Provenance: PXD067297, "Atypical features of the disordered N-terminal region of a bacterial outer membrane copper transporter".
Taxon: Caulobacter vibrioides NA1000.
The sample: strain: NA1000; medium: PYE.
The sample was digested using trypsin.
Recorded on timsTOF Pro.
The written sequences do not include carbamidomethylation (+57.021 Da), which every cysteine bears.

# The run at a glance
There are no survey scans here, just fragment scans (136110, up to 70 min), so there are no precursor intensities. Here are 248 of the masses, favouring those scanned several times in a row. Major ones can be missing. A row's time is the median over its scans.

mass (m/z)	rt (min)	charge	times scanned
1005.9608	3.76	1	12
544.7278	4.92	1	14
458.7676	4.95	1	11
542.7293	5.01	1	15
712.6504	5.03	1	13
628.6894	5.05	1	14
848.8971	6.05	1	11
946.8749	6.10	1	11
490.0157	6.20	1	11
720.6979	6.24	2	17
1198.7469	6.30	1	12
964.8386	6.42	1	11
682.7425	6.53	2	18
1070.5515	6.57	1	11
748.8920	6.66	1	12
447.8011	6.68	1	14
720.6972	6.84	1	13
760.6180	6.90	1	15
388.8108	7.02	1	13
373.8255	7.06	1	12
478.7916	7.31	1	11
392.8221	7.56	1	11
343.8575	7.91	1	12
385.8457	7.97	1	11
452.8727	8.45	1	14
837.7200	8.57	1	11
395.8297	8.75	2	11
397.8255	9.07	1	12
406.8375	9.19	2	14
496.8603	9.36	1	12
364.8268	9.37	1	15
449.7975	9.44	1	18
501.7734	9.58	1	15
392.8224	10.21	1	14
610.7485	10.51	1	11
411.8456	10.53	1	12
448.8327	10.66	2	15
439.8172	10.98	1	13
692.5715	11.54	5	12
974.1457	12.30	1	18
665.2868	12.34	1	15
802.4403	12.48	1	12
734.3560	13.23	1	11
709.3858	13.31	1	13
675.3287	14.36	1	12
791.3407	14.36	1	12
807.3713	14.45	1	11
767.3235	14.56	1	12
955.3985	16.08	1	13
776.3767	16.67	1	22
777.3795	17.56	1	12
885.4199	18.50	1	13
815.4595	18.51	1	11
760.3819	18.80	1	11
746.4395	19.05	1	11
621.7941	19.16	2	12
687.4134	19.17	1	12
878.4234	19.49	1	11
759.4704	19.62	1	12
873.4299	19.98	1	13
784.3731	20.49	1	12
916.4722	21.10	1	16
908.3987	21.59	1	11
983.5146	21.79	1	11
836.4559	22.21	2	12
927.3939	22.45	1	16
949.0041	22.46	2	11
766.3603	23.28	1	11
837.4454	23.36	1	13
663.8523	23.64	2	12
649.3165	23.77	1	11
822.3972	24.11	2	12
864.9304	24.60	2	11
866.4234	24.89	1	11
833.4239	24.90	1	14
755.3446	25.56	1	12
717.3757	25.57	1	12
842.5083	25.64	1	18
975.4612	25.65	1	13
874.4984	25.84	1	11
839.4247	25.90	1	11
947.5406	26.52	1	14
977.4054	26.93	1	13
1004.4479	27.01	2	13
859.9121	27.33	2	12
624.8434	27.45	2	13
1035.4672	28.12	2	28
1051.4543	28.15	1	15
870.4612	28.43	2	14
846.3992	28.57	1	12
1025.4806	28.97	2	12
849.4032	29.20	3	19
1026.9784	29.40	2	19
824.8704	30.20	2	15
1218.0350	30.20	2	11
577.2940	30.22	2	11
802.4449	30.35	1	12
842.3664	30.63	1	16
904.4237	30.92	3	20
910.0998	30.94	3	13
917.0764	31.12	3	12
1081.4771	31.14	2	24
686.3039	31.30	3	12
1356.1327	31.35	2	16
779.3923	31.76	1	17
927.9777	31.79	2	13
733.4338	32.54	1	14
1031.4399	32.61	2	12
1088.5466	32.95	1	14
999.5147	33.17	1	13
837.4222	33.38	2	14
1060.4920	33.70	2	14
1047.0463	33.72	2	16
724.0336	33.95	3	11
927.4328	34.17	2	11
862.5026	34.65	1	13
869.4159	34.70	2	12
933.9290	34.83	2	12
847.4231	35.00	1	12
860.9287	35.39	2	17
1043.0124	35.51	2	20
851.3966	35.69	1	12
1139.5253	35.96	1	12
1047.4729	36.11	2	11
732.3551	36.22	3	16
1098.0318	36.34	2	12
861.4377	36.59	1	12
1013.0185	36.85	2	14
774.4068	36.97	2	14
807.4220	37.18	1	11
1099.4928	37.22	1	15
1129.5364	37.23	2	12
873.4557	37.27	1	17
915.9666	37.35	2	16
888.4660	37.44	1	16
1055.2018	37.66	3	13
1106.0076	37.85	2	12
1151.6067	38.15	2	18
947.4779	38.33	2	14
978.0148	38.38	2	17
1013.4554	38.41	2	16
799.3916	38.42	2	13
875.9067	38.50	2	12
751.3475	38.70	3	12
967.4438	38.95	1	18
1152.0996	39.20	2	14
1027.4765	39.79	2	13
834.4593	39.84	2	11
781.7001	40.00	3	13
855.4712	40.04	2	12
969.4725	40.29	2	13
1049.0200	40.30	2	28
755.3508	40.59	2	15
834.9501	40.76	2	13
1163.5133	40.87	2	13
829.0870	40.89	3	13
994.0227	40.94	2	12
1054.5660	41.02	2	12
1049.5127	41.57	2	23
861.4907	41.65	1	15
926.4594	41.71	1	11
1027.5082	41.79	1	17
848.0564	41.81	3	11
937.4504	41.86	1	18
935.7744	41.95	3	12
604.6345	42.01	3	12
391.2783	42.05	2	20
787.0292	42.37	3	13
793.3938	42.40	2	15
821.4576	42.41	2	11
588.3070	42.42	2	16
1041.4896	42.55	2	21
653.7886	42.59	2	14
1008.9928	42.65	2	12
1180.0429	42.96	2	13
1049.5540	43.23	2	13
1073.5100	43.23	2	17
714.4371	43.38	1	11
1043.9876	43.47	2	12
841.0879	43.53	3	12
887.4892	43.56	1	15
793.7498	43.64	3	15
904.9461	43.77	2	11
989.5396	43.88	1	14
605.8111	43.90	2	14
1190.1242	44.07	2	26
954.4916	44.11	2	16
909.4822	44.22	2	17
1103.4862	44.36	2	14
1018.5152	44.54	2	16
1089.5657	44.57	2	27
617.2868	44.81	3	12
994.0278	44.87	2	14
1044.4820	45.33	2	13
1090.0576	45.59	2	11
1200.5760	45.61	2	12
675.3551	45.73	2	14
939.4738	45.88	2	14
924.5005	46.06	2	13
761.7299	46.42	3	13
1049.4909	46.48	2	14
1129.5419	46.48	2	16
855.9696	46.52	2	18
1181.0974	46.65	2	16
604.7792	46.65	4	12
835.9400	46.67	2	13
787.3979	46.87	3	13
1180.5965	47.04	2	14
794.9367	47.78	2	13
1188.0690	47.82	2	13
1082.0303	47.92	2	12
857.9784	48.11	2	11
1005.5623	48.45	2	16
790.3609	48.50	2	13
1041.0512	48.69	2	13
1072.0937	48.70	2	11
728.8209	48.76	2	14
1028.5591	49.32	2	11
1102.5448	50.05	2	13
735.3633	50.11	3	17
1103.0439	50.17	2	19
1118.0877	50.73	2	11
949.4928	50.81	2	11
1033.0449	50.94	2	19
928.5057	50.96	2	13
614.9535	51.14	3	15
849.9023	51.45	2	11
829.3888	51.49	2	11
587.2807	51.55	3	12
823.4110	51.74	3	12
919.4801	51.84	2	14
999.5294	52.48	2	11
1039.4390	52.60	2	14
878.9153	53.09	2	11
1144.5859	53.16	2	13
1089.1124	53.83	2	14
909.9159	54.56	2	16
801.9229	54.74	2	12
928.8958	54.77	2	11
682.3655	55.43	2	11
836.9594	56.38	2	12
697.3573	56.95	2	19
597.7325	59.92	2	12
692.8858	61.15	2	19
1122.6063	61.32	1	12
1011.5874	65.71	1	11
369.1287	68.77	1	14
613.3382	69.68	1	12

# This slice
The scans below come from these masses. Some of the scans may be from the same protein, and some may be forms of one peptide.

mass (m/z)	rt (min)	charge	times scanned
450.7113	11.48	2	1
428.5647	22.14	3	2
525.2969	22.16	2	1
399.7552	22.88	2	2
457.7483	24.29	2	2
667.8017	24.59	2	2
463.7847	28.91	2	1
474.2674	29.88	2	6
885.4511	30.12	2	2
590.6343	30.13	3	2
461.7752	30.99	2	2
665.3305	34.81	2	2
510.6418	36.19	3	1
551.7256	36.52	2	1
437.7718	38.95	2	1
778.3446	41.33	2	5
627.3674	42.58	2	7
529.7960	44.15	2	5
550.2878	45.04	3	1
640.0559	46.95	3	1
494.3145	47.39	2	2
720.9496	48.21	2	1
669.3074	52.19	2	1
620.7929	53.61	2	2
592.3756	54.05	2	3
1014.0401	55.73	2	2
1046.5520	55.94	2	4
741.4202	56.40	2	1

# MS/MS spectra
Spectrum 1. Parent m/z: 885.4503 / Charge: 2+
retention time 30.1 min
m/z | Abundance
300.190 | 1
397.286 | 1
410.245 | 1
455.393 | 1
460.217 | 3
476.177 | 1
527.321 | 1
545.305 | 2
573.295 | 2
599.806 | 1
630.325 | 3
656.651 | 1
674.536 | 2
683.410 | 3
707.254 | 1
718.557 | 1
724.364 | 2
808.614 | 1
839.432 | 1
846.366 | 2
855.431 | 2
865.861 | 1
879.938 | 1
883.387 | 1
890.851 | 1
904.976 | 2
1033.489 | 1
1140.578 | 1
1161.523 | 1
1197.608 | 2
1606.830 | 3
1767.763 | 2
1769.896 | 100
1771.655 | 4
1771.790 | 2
Candidate: YPAQIGPGVYDIHSPR
ID confidence: high
Peaks accounted for: 724.364 is y6+; 1140.578 is y10+; 1197.608 is y11+; 1606.830 is y15+; 460.217 is b4+; 573.295 is b5+; 630.325 is b6+; 545.305 is a5+; 1769.896 is precursor+

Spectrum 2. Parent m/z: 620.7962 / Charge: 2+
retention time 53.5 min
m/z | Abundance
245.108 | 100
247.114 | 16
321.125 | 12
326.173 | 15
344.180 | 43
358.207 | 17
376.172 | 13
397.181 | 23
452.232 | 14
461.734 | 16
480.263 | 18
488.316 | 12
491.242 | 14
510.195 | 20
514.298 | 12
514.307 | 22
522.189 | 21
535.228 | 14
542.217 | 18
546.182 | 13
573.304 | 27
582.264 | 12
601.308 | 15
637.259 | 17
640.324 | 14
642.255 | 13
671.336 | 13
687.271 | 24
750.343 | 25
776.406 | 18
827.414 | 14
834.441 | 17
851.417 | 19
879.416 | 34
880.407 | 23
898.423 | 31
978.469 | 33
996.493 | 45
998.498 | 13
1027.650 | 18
Candidate: no peptide assigned

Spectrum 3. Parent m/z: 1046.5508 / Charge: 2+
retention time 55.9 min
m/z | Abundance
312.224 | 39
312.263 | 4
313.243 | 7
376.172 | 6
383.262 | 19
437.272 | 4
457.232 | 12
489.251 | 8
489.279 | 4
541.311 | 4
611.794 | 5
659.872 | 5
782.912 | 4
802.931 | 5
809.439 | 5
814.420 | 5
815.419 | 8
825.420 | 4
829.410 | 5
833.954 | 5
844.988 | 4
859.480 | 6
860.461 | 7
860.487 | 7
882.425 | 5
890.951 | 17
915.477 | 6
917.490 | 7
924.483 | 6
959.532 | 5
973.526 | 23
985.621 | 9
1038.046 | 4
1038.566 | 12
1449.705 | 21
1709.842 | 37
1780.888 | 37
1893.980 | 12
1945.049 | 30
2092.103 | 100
Candidate: VVLAPSCSLLHTPIDLDLE
ID confidence: high
Peaks accounted for: 376.172 is y3+; 489.251 is y4+; 915.477 is y8+; 1709.842 is y15+; 1780.888 is y16+; 890.951 is y16++; 1893.980 is y17+; 312.224 is b3+; 383.262 is b4+; 814.420 is b8+; 1945.049 is b18+; 1038.046 is precursor-NH3++; 2092.103 is precursor+; 457.232 is int. IDLD

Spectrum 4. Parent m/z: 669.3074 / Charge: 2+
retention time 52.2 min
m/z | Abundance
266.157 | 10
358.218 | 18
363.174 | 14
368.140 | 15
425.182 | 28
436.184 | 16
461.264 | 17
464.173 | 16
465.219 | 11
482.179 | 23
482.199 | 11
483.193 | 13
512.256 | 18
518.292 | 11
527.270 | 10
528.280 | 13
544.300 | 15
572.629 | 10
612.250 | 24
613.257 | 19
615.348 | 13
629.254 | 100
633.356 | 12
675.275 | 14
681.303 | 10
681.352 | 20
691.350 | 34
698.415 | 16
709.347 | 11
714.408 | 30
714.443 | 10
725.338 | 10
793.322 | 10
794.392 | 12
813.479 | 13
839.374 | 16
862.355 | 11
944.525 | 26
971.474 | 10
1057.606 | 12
Candidate: LMLTSYFGGYGE
ID confidence: low
Peaks accounted for: 368.140 is y3+; 482.179 is y5+; 629.254 is y6+; 358.218 is b3+; 709.347 is b6+; 464.173 is y5-H2O+; 528.280 is b5-H2O+; 691.350 is b6-H2O+; 681.352 is a6+

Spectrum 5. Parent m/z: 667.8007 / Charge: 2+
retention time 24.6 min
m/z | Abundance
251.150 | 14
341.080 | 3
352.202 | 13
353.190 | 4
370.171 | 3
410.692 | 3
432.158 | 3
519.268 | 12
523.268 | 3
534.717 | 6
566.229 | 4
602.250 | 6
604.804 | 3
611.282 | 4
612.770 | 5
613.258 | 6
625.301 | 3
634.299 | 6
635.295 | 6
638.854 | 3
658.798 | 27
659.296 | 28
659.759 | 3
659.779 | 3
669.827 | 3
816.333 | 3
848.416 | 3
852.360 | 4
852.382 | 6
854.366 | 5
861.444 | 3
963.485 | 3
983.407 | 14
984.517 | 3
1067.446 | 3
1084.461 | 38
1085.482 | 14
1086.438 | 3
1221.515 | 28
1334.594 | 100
Candidate: IHTMSMDGGVMR
ID confidence: very high
Peaks accounted for: 519.268 is y5+; 634.299 is y6+; 852.360 is y8+; 983.407 is y9+; 1084.461 is y10+; 1221.515 is y11+; 251.150 is b2+; 352.202 is b3+; 816.333 is b7+; 1067.446 is y10-NH3+; 602.250 is y11-H2O++; 658.798 is precursor-H2O++; 659.296 is precursor-NH3++; 1334.594 is precursor+

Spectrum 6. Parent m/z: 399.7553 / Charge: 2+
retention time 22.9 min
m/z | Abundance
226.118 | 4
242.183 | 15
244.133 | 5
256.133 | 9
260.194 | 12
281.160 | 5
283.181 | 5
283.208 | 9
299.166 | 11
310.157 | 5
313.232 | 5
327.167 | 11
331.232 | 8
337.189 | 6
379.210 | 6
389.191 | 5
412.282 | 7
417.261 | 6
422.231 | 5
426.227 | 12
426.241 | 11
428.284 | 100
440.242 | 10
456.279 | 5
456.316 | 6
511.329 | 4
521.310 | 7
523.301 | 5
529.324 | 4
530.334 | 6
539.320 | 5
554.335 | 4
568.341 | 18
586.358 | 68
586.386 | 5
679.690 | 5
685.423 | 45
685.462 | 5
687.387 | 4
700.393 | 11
Candidate: IVGTPAIK
ID confidence: very high
Peaks accounted for: 260.194 is y2+; 331.232 is y3+; 428.284 is y4+; 529.324 is y5+; 586.358 is y6+; 685.423 is y7+; 539.320 is b6+; 511.329 is y5-H2O+; 568.341 is y6-H2O+; 521.310 is b6-H2O+; 242.183 is a3+; 327.167 is int. GTPA

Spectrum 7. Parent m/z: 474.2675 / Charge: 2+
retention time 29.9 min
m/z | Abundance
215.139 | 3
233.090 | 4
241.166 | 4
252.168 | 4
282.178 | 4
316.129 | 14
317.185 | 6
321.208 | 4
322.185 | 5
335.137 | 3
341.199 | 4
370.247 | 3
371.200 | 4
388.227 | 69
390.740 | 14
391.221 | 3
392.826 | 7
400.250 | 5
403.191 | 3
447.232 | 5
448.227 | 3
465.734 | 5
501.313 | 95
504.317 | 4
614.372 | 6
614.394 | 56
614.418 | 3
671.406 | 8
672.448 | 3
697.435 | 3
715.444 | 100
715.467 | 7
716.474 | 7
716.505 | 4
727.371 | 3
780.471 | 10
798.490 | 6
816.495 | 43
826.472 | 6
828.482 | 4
Candidate: MTTLLAAAR
ID confidence: very high
Peaks accounted for: 388.227 is y4+; 501.313 is y5+; 614.394 is y6+; 715.444 is y7+; 816.495 is y8+; 447.232 is b4+; 371.200 is y4-NH3+; 697.435 is y7-H2O+; 798.490 is y8-H2O+; 316.129 is b3-H2O+; 215.139 is int. TL

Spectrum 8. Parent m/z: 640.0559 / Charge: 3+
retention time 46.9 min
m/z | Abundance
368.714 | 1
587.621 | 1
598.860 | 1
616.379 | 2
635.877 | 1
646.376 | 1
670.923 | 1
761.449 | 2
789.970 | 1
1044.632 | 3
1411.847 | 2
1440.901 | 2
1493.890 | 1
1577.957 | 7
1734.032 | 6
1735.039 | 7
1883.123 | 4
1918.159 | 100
Candidate: ALGVHTRPVLLGPVTFLK
ID confidence: high
Peaks accounted for: 761.449 is y7+; 1440.901 is y13+; 1577.957 is y14+; 1734.032 is y16+; 616.379 is y17+++; 1044.632 is b10+; 598.860 is b12-H2O++; 1493.890 is b15-H2O+; 1918.159 is precursor+; 1735.039 is y16+ isotope

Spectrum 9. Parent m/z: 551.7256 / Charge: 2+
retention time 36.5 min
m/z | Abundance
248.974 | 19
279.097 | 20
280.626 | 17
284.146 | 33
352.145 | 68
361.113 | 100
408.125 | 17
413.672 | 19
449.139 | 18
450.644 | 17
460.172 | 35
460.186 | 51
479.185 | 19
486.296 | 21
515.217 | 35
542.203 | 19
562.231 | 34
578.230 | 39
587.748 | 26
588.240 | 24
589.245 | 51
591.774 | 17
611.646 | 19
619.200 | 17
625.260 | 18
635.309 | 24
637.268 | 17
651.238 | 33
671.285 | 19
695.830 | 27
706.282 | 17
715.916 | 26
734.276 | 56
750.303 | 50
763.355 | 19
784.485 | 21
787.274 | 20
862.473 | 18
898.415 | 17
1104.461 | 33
Candidate: NDMVQYFGE
ID confidence: high
Peaks accounted for: 352.145 is y3+; 515.217 is y4+; 361.113 is b3+; 460.186 is b4+; 588.240 is b5+; 625.260 is y5-H2O+; 734.276 is b6-NH3+

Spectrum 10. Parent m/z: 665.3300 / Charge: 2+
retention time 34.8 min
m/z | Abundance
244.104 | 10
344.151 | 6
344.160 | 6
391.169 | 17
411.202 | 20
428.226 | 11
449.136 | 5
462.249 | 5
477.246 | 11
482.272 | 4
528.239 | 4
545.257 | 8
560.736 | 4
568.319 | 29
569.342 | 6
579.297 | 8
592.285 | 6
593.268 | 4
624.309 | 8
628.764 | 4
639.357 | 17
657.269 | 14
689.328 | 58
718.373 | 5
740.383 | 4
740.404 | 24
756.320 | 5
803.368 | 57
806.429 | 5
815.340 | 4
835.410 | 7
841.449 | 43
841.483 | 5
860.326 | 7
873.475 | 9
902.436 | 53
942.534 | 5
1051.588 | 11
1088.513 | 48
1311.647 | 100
Candidate: QLWVNPDCGLK
ID confidence: very high
Peaks accounted for: 477.246 is y4+; 689.328 is y6+; 803.368 is y7+; 902.436 is y8+; 1088.513 is y9+; 428.226 is b3+; 411.202 is b3-NH3+; 624.309 is b5-NH3+; 835.410 is b7-H2O+

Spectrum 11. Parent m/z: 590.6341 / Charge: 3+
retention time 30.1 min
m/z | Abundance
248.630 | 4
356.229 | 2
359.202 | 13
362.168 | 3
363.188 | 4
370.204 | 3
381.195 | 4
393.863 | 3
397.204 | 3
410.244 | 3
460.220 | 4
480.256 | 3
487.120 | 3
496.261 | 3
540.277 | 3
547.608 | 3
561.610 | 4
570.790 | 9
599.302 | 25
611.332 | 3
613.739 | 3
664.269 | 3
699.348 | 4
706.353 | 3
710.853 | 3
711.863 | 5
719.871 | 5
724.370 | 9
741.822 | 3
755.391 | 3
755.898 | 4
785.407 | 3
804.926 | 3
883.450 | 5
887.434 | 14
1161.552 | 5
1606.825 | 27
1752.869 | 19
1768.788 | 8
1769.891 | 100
The same neutral mass as scan 1, at another charge and at about the same time. Shared peaks include that scan's b4+, y6+ and y15+.
Candidate: YPAQIGPGVYDIHSPR
ID confidence: very high
Peaks accounted for: 359.202 is y3+; 496.261 is y4+; 724.370 is y6+; 887.434 is y7+; 570.790 is y10++; 599.302 is y11++; 719.871 is y13++; 755.391 is y14++; 1606.825 is y15+; 460.220 is b4+; 1161.552 is b11+; 706.353 is b13++; 1769.891 is precursor+; 370.204 is int. AQIG; 755.898 is y14++ isotope

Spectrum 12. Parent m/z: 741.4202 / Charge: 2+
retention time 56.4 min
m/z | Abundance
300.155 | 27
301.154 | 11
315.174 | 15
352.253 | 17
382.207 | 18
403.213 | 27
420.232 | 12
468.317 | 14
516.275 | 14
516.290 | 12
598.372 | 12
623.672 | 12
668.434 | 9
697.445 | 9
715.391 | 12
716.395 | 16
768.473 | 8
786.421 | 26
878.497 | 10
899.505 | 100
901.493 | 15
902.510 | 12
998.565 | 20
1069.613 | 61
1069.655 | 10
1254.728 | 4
Candidate: VEALAVLAQALNGGR
ID confidence: very high
Peaks accounted for: 516.290 is y5+; 715.391 is y7+; 786.421 is y8+; 899.505 is y9+; 998.565 is y10+; 1069.613 is y11+; 300.155 is b3+; 878.497 is b9-NH3+

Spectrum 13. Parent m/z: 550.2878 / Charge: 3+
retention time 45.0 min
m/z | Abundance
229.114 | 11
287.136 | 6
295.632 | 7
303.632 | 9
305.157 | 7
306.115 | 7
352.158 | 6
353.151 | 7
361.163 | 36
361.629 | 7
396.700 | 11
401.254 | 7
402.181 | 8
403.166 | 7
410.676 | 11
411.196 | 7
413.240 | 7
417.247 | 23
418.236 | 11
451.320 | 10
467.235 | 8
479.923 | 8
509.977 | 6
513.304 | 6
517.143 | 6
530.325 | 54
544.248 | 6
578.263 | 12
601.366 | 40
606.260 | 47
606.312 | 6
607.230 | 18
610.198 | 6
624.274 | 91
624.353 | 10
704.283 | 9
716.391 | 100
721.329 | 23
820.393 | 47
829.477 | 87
Candidate: QHTAADPVLDAILER
ID confidence: very high
Peaks accounted for: 417.247 is y3+; 530.325 is y4+; 601.366 is y5+; 716.391 is y6+; 829.477 is y7+; 513.304 is y9++; 624.274 is b6+; 721.329 is b7+; 361.163 is b7++; 820.393 is b8+; 467.235 is b9++; 287.136 is y2-NH3+; 606.260 is b6-H2O+; 303.632 is b6-H2O++; 352.158 is b7-H2O++; 402.181 is b8-NH3++; 413.240 is int. LDAI

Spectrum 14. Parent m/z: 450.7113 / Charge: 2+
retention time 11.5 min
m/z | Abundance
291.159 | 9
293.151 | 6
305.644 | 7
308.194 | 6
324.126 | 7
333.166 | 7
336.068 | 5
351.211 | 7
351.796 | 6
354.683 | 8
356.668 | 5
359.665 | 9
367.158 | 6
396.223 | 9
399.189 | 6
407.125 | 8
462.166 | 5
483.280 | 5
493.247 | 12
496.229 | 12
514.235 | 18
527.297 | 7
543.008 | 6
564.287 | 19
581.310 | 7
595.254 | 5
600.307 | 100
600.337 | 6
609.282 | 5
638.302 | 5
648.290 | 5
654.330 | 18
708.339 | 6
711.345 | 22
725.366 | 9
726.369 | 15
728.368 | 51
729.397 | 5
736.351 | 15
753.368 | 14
Candidate: GDQGRPAAE
ID confidence: very high
Peaks accounted for: 600.307 is y6+; 728.368 is y7+; 514.235 is b5+; 753.368 is b8+; 711.345 is y7-NH3+; 496.229 is b5-H2O+; 736.351 is b8-NH3+; 725.366 is a8+

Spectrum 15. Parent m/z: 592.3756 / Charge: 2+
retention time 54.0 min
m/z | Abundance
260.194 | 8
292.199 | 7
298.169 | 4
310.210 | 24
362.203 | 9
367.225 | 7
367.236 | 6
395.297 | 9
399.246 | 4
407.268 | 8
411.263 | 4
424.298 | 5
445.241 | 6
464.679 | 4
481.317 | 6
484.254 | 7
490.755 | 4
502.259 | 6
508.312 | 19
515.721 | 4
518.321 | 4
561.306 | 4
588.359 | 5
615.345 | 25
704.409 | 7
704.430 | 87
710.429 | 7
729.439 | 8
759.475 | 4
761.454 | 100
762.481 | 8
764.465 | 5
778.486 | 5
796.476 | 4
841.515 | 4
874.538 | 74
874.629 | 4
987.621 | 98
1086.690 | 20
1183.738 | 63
Candidate: PVLLGPVTFLK
ID confidence: very high
Peaks accounted for: 260.194 is y2+; 407.268 is y3+; 508.312 is y4+; 704.430 is y6+; 761.454 is y7+; 874.538 is y8+; 987.621 is y9+; 1086.690 is y10+; 310.210 is b3+; 292.199 is b3-H2O+; 759.475 is b8-H2O+; 1183.738 is precursor+; 362.203 is int. TFL; 367.236 is int. LGPV; 445.241 is int. PVTF

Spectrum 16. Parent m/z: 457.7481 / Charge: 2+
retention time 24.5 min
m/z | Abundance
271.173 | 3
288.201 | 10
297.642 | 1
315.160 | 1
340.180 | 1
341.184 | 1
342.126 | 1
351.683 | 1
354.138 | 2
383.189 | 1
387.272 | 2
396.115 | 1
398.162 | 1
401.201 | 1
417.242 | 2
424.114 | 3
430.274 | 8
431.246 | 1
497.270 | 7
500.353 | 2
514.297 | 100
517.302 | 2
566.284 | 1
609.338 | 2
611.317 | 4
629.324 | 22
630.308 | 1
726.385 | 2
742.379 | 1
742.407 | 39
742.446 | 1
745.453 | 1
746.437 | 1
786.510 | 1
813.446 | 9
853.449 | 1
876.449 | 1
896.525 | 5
Candidate: TALDPEIR
ID confidence: very high
Peaks accounted for: 288.201 is y2+; 417.242 is y3+; 514.297 is y4+; 629.324 is y5+; 315.160 is y5++; 742.407 is y6+; 813.446 is y7+; 401.201 is b4+; 271.173 is y2-NH3+; 497.270 is y4-NH3+; 611.317 is y5-H2O+; 383.189 is b4-H2O+; 342.126 is int. DPE

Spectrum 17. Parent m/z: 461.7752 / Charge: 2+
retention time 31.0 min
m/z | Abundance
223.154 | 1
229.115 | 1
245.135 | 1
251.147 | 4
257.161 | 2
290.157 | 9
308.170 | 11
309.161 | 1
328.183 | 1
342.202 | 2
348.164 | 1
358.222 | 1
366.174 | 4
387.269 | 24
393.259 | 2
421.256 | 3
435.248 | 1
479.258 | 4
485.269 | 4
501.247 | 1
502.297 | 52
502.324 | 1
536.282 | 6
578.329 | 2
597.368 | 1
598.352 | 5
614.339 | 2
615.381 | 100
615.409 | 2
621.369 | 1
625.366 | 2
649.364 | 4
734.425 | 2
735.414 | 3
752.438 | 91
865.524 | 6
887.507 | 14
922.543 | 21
Candidate: GLHLDLVR
ID confidence: very high
Peaks accounted for: 387.269 is y3+; 502.297 is y4+; 615.381 is y5+; 752.438 is y6+; 865.524 is y7+; 308.170 is b3+; 421.256 is b4+; 536.282 is b5+; 649.364 is b6+; 257.161 is y2-NH3+; 485.269 is y4-NH3+; 597.368 is y5-H2O+; 598.352 is y5-NH3+; 734.425 is y6-H2O+; 735.414 is y6-NH3+; 290.157 is b3-H2O+; 393.259 is a4+; 621.369 is a6+; 922.543 is precursor+; 223.154 is int. LH-CO; 251.147 is int. LH; 328.183 is int. DLV; 342.202 is int. LDL; 366.174 is int. HLD; 479.258 is int. LHLD

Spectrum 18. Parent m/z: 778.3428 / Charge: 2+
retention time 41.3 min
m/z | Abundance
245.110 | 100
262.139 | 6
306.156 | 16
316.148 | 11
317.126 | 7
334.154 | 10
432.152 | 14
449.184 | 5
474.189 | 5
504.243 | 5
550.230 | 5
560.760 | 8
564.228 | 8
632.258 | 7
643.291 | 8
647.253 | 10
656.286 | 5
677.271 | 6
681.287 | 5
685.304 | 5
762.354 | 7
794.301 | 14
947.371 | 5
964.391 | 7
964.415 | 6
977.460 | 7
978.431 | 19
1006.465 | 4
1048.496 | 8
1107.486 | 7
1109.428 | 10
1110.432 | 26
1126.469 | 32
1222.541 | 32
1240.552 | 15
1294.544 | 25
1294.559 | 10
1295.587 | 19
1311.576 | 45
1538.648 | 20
Candidate: WFDTNYHYLAPE
ID confidence: very high
Peaks accounted for: 245.110 is y2+; 316.148 is y3+; 1006.465 is y8+; 1222.541 is y10+; 685.304 is y11++; 334.154 is b2+; 449.184 is b3+; 550.230 is b4+; 964.391 is b7+; 564.228 is b8++; 1240.552 is b9+; 1311.576 is b10+; 656.286 is b10++; 647.253 is b5-NH3+; 947.371 is b7-NH3+; 474.189 is b7-NH3++; 1109.428 is b8-H2O+; 1110.432 is b8-NH3+; 1294.559 is b10-NH3+; 306.156 is a2+

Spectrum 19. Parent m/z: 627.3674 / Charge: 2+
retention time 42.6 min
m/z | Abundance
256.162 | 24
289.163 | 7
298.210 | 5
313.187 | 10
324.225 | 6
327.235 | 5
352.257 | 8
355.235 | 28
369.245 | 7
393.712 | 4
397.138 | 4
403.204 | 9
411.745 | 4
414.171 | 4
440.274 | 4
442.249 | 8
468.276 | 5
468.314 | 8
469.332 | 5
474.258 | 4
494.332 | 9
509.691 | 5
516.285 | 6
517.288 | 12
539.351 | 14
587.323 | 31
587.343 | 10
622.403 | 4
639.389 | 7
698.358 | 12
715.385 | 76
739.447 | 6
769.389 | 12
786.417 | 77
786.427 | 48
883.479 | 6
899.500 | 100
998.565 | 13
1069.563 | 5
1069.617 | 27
Compared with scan 12, this peptide measures about 228.11 Da lighter. Recurring here: that scan's y5+, y7+, y8+, y9+, y10+ and y11+.
Candidate: ALAVLAQALNGGR
ID confidence: very high
Peaks accounted for: 289.163 is y3+; 403.204 is y4+; 516.285 is y5+; 587.323 is y6+; 715.385 is y7+; 786.417 is y8+; 393.712 is y8++; 899.500 is y9+; 998.565 is y10+; 1069.617 is y11+; 256.162 is b3+; 355.235 is b4+; 468.314 is b5+; 539.351 is b6+; 698.358 is y7-NH3+; 769.389 is y8-NH3+; 327.235 is a4+; 313.187 is int. LAQ

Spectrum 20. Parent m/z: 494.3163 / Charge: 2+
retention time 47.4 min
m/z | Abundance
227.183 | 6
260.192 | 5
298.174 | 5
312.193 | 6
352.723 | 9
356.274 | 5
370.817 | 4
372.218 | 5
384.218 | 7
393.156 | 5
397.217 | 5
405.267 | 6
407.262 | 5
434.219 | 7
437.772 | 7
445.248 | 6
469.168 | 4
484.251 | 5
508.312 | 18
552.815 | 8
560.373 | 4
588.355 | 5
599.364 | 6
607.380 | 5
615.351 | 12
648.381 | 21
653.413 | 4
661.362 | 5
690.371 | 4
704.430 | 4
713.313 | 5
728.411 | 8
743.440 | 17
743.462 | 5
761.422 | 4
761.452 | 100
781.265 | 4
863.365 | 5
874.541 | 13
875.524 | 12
Compared with scan 15, the neutral mass is about 196.12 Da lighter. Shared peaks include scan 15's y2+, y3+, y4+, y6+, y7+ and y8+.
Candidate: LLGPVTFLK
ID confidence: very high
Peaks accounted for: 260.192 is y2+; 407.262 is y3+; 508.312 is y4+; 607.380 is y5+; 704.430 is y6+; 352.723 is y6++; 761.452 is y7+; 874.541 is y8+; 437.772 is y8++; 743.440 is y7-H2O+; 298.174 is int. PVT

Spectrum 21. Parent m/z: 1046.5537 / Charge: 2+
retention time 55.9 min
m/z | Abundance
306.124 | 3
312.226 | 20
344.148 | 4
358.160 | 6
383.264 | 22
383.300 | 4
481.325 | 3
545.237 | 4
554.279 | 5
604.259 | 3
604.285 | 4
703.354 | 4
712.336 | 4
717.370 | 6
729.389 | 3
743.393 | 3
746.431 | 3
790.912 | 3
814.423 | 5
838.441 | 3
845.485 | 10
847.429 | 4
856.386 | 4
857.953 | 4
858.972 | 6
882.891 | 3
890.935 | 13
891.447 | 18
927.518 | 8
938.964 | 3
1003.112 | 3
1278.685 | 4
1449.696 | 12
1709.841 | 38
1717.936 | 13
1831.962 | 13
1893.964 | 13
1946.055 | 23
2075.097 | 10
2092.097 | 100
The same precursor as scan 3 and at about the same time. Recurring here: scan 3's b3+, b4+, b8+, y15+, y16++ and y17+.
Candidate: VVLAPSCSLLHTPIDLDLE
ID confidence: very high
Peaks accounted for: 604.285 is y5+; 717.370 is y6+; 1709.841 is y15+; 890.935 is y16++; 1893.964 is y17+; 312.226 is b3+; 383.264 is b4+; 814.423 is b8+; 1278.685 is b12+; 858.972 is b16++; 1831.962 is b17+; 358.160 is y3-H2O+; 2092.097 is precursor+; 545.237 is int. PSCSL; 554.279 is int. PIDLD

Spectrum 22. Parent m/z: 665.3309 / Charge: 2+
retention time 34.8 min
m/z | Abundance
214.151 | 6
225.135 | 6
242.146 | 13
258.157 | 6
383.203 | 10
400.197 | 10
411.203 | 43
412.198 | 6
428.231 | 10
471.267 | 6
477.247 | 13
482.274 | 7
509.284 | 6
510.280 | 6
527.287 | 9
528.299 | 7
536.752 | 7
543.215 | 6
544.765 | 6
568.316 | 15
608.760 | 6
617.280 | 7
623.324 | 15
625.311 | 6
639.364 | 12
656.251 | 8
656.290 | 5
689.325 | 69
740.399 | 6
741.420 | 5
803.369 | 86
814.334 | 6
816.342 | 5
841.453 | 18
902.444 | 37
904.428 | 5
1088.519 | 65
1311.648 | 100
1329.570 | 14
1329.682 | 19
Same precursor as scan 10 and at about the same time. The peaks in common include scan 10's b3+, y4+, y6+, y7+, y8+ and y9+.
Candidate: QLWVNPDCGLK
ID confidence: very high
Peaks accounted for: 477.247 is y4+; 689.325 is y6+; 803.369 is y7+; 902.444 is y8+; 1088.519 is y9+; 544.765 is y9++; 242.146 is b2+; 428.231 is b3+; 411.203 is b3-NH3+; 509.284 is b4-H2O+; 510.280 is b4-NH3+; 623.324 is b5-H2O+; 214.151 is a2+; 400.197 is int. WVN

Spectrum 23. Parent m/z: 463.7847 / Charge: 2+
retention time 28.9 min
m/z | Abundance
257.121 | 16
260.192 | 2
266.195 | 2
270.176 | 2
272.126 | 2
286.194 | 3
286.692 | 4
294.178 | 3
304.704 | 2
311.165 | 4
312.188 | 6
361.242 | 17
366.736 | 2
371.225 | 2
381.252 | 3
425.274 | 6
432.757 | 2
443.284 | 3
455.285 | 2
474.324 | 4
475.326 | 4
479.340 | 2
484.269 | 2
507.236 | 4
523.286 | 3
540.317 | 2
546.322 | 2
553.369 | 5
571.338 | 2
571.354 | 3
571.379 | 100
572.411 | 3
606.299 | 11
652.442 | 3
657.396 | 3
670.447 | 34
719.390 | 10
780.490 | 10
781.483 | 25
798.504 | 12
Candidate: GAQVPLTLK
ID confidence: very high
Peaks accounted for: 260.192 is y2+; 361.242 is y3+; 474.324 is y4+; 571.379 is y5+; 286.194 is y5++; 670.447 is y6+; 798.504 is y7+; 257.121 is b3+; 553.369 is y5-H2O+; 652.442 is y6-H2O+; 780.490 is y7-H2O+; 781.483 is y7-NH3+; 294.178 is int. PLT-H2O; 312.188 is int. PLT; 425.274 is int. PLTL

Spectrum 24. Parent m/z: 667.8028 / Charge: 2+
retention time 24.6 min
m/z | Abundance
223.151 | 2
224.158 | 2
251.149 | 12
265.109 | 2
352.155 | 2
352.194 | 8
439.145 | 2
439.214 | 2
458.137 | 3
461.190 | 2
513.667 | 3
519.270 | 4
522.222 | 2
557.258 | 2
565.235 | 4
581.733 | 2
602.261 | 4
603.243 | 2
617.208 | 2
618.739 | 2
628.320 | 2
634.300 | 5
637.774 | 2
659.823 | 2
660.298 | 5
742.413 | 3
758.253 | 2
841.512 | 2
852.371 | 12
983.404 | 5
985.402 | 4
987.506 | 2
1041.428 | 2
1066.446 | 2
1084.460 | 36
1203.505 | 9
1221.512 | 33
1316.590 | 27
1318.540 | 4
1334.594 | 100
The same precursor as scan 5 and at about the same time. Shared peaks include scan 5's b2+, b3+, y5+, y6+, y8+, y9+, y10+ and y11+.
Candidate: IHTMSMDGGVMR
ID confidence: very high
Peaks accounted for: 519.270 is y5+; 634.300 is y6+; 852.371 is y8+; 983.404 is y9+; 1084.460 is y10+; 1221.512 is y11+; 251.149 is b2+; 352.194 is b3+; 1066.446 is y10-H2O+; 1203.505 is y11-H2O+; 602.261 is y11-H2O++; 223.151 is a2+; 1334.594 is precursor+

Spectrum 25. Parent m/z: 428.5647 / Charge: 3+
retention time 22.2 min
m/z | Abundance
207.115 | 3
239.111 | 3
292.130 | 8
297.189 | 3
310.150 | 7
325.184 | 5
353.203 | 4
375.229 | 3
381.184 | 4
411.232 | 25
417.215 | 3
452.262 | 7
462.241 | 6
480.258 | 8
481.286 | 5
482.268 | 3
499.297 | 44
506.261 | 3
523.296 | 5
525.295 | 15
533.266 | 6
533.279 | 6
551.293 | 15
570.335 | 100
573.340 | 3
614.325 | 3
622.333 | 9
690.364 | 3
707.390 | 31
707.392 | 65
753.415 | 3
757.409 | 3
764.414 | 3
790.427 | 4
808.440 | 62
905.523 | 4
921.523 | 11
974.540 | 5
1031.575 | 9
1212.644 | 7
Candidate: AYGALTHAAPGVR
ID confidence: very high
Peaks accounted for: 499.297 is y5+; 570.335 is y6+; 707.392 is y7+; 808.440 is y8+; 921.523 is y9+; 525.295 is y11++; 1212.644 is y12+; 292.130 is b3+; 411.232 is y4-NH3+; 482.268 is y5-NH3+; 690.364 is y7-NH3+; 790.427 is y8-H2O+; 452.262 is y9-H2O++; 1031.575 is y11-H2O+; 207.115 is a2+; 239.111 is int. TH; 310.150 is int. THA; 325.184 is int. APGV

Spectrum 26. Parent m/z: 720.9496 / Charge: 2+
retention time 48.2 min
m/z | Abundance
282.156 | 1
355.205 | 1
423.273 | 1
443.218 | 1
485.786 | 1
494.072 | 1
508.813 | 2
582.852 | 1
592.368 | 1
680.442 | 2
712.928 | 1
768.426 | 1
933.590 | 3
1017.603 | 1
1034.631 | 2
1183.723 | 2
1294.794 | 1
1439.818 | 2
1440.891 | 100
Candidate: TRPVLLGPVTFLK
ID confidence: high
Peaks accounted for: 1183.723 is y11+; 592.368 is y11++; 355.205 is b3+; 680.442 is b6+; 933.590 is b9+; 1034.631 is b10+; 1294.794 is b12+; 1017.603 is b10-NH3+; 508.813 is b10-H2O++; 582.852 is b11-NH3++; 1440.891 is precursor+

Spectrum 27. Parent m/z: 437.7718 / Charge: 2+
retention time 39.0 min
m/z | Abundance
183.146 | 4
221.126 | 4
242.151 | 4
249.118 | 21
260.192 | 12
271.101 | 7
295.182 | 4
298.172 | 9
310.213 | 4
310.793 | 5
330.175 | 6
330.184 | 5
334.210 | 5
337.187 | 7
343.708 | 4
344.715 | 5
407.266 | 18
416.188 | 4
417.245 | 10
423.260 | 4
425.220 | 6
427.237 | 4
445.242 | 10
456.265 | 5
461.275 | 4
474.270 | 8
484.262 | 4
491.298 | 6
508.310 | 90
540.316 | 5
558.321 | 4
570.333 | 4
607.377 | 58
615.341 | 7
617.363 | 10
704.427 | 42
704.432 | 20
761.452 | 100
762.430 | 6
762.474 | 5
Compared with scan 20, this peptide measures about 113.09 Da lighter. The peaks in common include scan 20's y2+, y3+, y4+, y5+, y6+ and y7+.
Candidate: LGPVTFLK
ID confidence: very high
Peaks accounted for: 260.192 is y2+; 407.266 is y3+; 508.310 is y4+; 607.377 is y5+; 704.432 is y6+; 761.452 is y7+; 615.341 is b6+; 295.182 is y5-H2O++; 343.708 is y6-H2O++; 298.172 is int. PVT; 445.242 is int. PVTF; 461.275 is int. VTFL; 558.321 is int. PVTFL

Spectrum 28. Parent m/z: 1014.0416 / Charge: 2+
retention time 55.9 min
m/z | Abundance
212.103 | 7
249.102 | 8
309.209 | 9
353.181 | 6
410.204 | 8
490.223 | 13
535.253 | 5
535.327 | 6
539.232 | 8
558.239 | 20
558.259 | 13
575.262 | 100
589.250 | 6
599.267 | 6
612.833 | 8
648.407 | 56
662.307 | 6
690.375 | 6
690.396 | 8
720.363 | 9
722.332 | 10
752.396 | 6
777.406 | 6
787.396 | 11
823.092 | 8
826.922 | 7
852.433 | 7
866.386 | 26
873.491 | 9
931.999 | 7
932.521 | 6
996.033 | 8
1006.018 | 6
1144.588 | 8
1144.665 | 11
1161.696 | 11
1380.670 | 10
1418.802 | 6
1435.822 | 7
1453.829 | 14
Candidate: LNLPPLPTTTIGSFPQTTE
ID confidence: high
Peaks accounted for: 575.262 is y5+; 722.332 is y6+; 866.386 is y8+; 535.327 is b5+; 648.407 is b6+; 1161.696 is b11+; 558.239 is y5-NH3+; 1144.665 is b11-NH3+

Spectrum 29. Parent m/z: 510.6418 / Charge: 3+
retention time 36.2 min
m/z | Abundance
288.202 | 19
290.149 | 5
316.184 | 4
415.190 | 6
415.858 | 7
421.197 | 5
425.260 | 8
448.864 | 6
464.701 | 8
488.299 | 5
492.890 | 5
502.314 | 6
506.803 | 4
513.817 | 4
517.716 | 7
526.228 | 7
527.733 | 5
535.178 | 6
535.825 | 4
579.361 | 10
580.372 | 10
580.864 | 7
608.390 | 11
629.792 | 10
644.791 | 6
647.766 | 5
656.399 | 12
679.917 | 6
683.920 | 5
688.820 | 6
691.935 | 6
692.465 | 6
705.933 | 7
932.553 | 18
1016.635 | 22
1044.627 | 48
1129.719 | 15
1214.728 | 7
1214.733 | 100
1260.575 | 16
Candidate: ALGVHTRPVLLGPVT
ID confidence: moderate
Peaks accounted for: 316.184 is y3+; 1044.627 is b10+; 579.361 is b11++; 1214.733 is b12+; 656.399 is b13++; 705.933 is b14++; 513.817 is b10-H2O++; 1016.635 is a10+

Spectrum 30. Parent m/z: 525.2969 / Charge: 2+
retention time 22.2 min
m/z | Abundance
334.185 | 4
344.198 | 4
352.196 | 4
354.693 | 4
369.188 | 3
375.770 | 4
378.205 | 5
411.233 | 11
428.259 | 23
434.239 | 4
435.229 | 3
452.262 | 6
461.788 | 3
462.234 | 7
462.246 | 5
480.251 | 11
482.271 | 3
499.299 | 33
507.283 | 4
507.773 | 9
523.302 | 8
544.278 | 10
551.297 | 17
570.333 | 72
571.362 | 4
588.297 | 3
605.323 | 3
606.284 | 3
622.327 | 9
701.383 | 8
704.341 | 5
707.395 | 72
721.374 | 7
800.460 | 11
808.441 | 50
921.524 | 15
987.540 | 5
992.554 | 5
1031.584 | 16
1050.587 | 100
Relative to scan 25, the neutral mass is about 234.09 Da lighter. The peaks in common include that scan's y5+, y6+, y7+, y8+ and y9+.
Candidate: GALTHAAPGVR
ID confidence: very high
Peaks accounted for: 428.259 is y4+; 499.299 is y5+; 570.333 is y6+; 707.395 is y7+; 808.441 is y8+; 921.524 is y9+; 992.554 is y10+; 480.251 is b5+; 551.297 is b6+; 622.327 is b7+; 411.233 is y4-NH3+; 482.271 is y5-NH3+; 452.262 is y9-H2O++; 462.246 is b5-H2O+; 701.383 is b8-H2O+; 334.185 is int. LTH-H2O; 352.196 is int. LTH

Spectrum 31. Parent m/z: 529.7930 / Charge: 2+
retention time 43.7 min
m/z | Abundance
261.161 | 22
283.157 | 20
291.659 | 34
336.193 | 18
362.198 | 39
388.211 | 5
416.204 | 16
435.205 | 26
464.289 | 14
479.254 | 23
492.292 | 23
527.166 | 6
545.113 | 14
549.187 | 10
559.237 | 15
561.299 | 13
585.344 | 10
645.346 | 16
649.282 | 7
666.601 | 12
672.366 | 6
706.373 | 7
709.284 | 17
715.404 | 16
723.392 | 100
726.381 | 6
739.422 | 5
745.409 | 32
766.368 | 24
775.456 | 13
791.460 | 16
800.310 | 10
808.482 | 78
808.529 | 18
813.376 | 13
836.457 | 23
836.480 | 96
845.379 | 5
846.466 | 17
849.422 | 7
Candidate: no confident match

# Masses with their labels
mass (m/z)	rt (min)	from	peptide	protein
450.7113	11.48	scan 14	GDQGRPAAE	metE
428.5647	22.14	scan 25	AYGALTHAAPGVR	metE
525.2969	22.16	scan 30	GALTHAAPGVR	metE
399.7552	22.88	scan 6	IVGTPAIK	Corrinoid adenosyltransferase (A0A0H3C685)
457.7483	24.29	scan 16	TALDPEIR	metE
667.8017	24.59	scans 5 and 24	IHTMSMDGGVMR	Copper(I)-binding protein (A0A0H3CFF5)
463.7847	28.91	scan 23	GAQVPLTLK	Copper(I)-binding protein (A0A0H3CFF5)
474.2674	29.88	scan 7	MTTLLAAAR	metE
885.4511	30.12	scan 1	YPAQIGPGVYDIHSPR	metE
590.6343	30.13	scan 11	YPAQIGPGVYDIHSPR	metE
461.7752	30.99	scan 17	GLHLDLVR	metE
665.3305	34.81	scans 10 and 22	QLWVNPDCGLK	metE
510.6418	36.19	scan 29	ALGVHTRPVLLGPVT (uncertain)	metE, if the peptide is right
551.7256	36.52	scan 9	NDMVQYFGE	metE
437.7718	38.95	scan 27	LGPVTFLK	metE
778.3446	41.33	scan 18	WFDTNYHYLAPE	metE
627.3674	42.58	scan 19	ALAVLAQALNGGR	metE
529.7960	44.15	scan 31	unlabelled	-
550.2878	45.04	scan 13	QHTAADPVLDAILER	Corrinoid adenosyltransferase (A0A0H3C685)
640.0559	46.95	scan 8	ALGVHTRPVLLGPVTFLK	metE
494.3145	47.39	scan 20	LLGPVTFLK	metE
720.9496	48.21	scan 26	TRPVLLGPVTFLK	metE
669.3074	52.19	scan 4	LMLTSYFGGYGE (uncertain)	metE, if the peptide is right
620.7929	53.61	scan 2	unlabelled	-
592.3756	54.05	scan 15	PVLLGPVTFLK	metE
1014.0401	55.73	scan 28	LNLPPLPTTTIGSFPQTTE	metE
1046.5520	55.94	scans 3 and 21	VVLAPSCSLLHTPIDLDLE	metE
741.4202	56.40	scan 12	VEALAVLAQALNGGR	metE

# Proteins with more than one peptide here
- Scans 1, 3, 7, 8, 9, 10, 11, 12, 14, 15, 16, 17, 18, 19, 20, 21, 22, 25, 26, 27, 28 and 30: 19 peptides of 5-methyltetrahydropteroyltriglutamate--homocysteine methyltransferase (metE, Q9AAW1). These scans cover residues 102-110, 133-144, 167-184, 243-255, 279-286, 338-364, 374-388, 445-463, 512-520, 706-721, 728-736 and 743-753 of its 777 residues. Scans 4 and 29 may belong here too.
- Scans 5, 23 and 24: 2 peptides of Copper(I)-binding protein (CCNA_03617, A0A0H3CFF5). These scans cover residues 69-80 and 117-125 of its 151 residues.
- Scans 6 and 13: 2 peptides of Corrinoid adenosyltransferase (CCNA_00766, A0A0H3C685). These scans cover residues 50-64 and 153-160 of its 192 residues.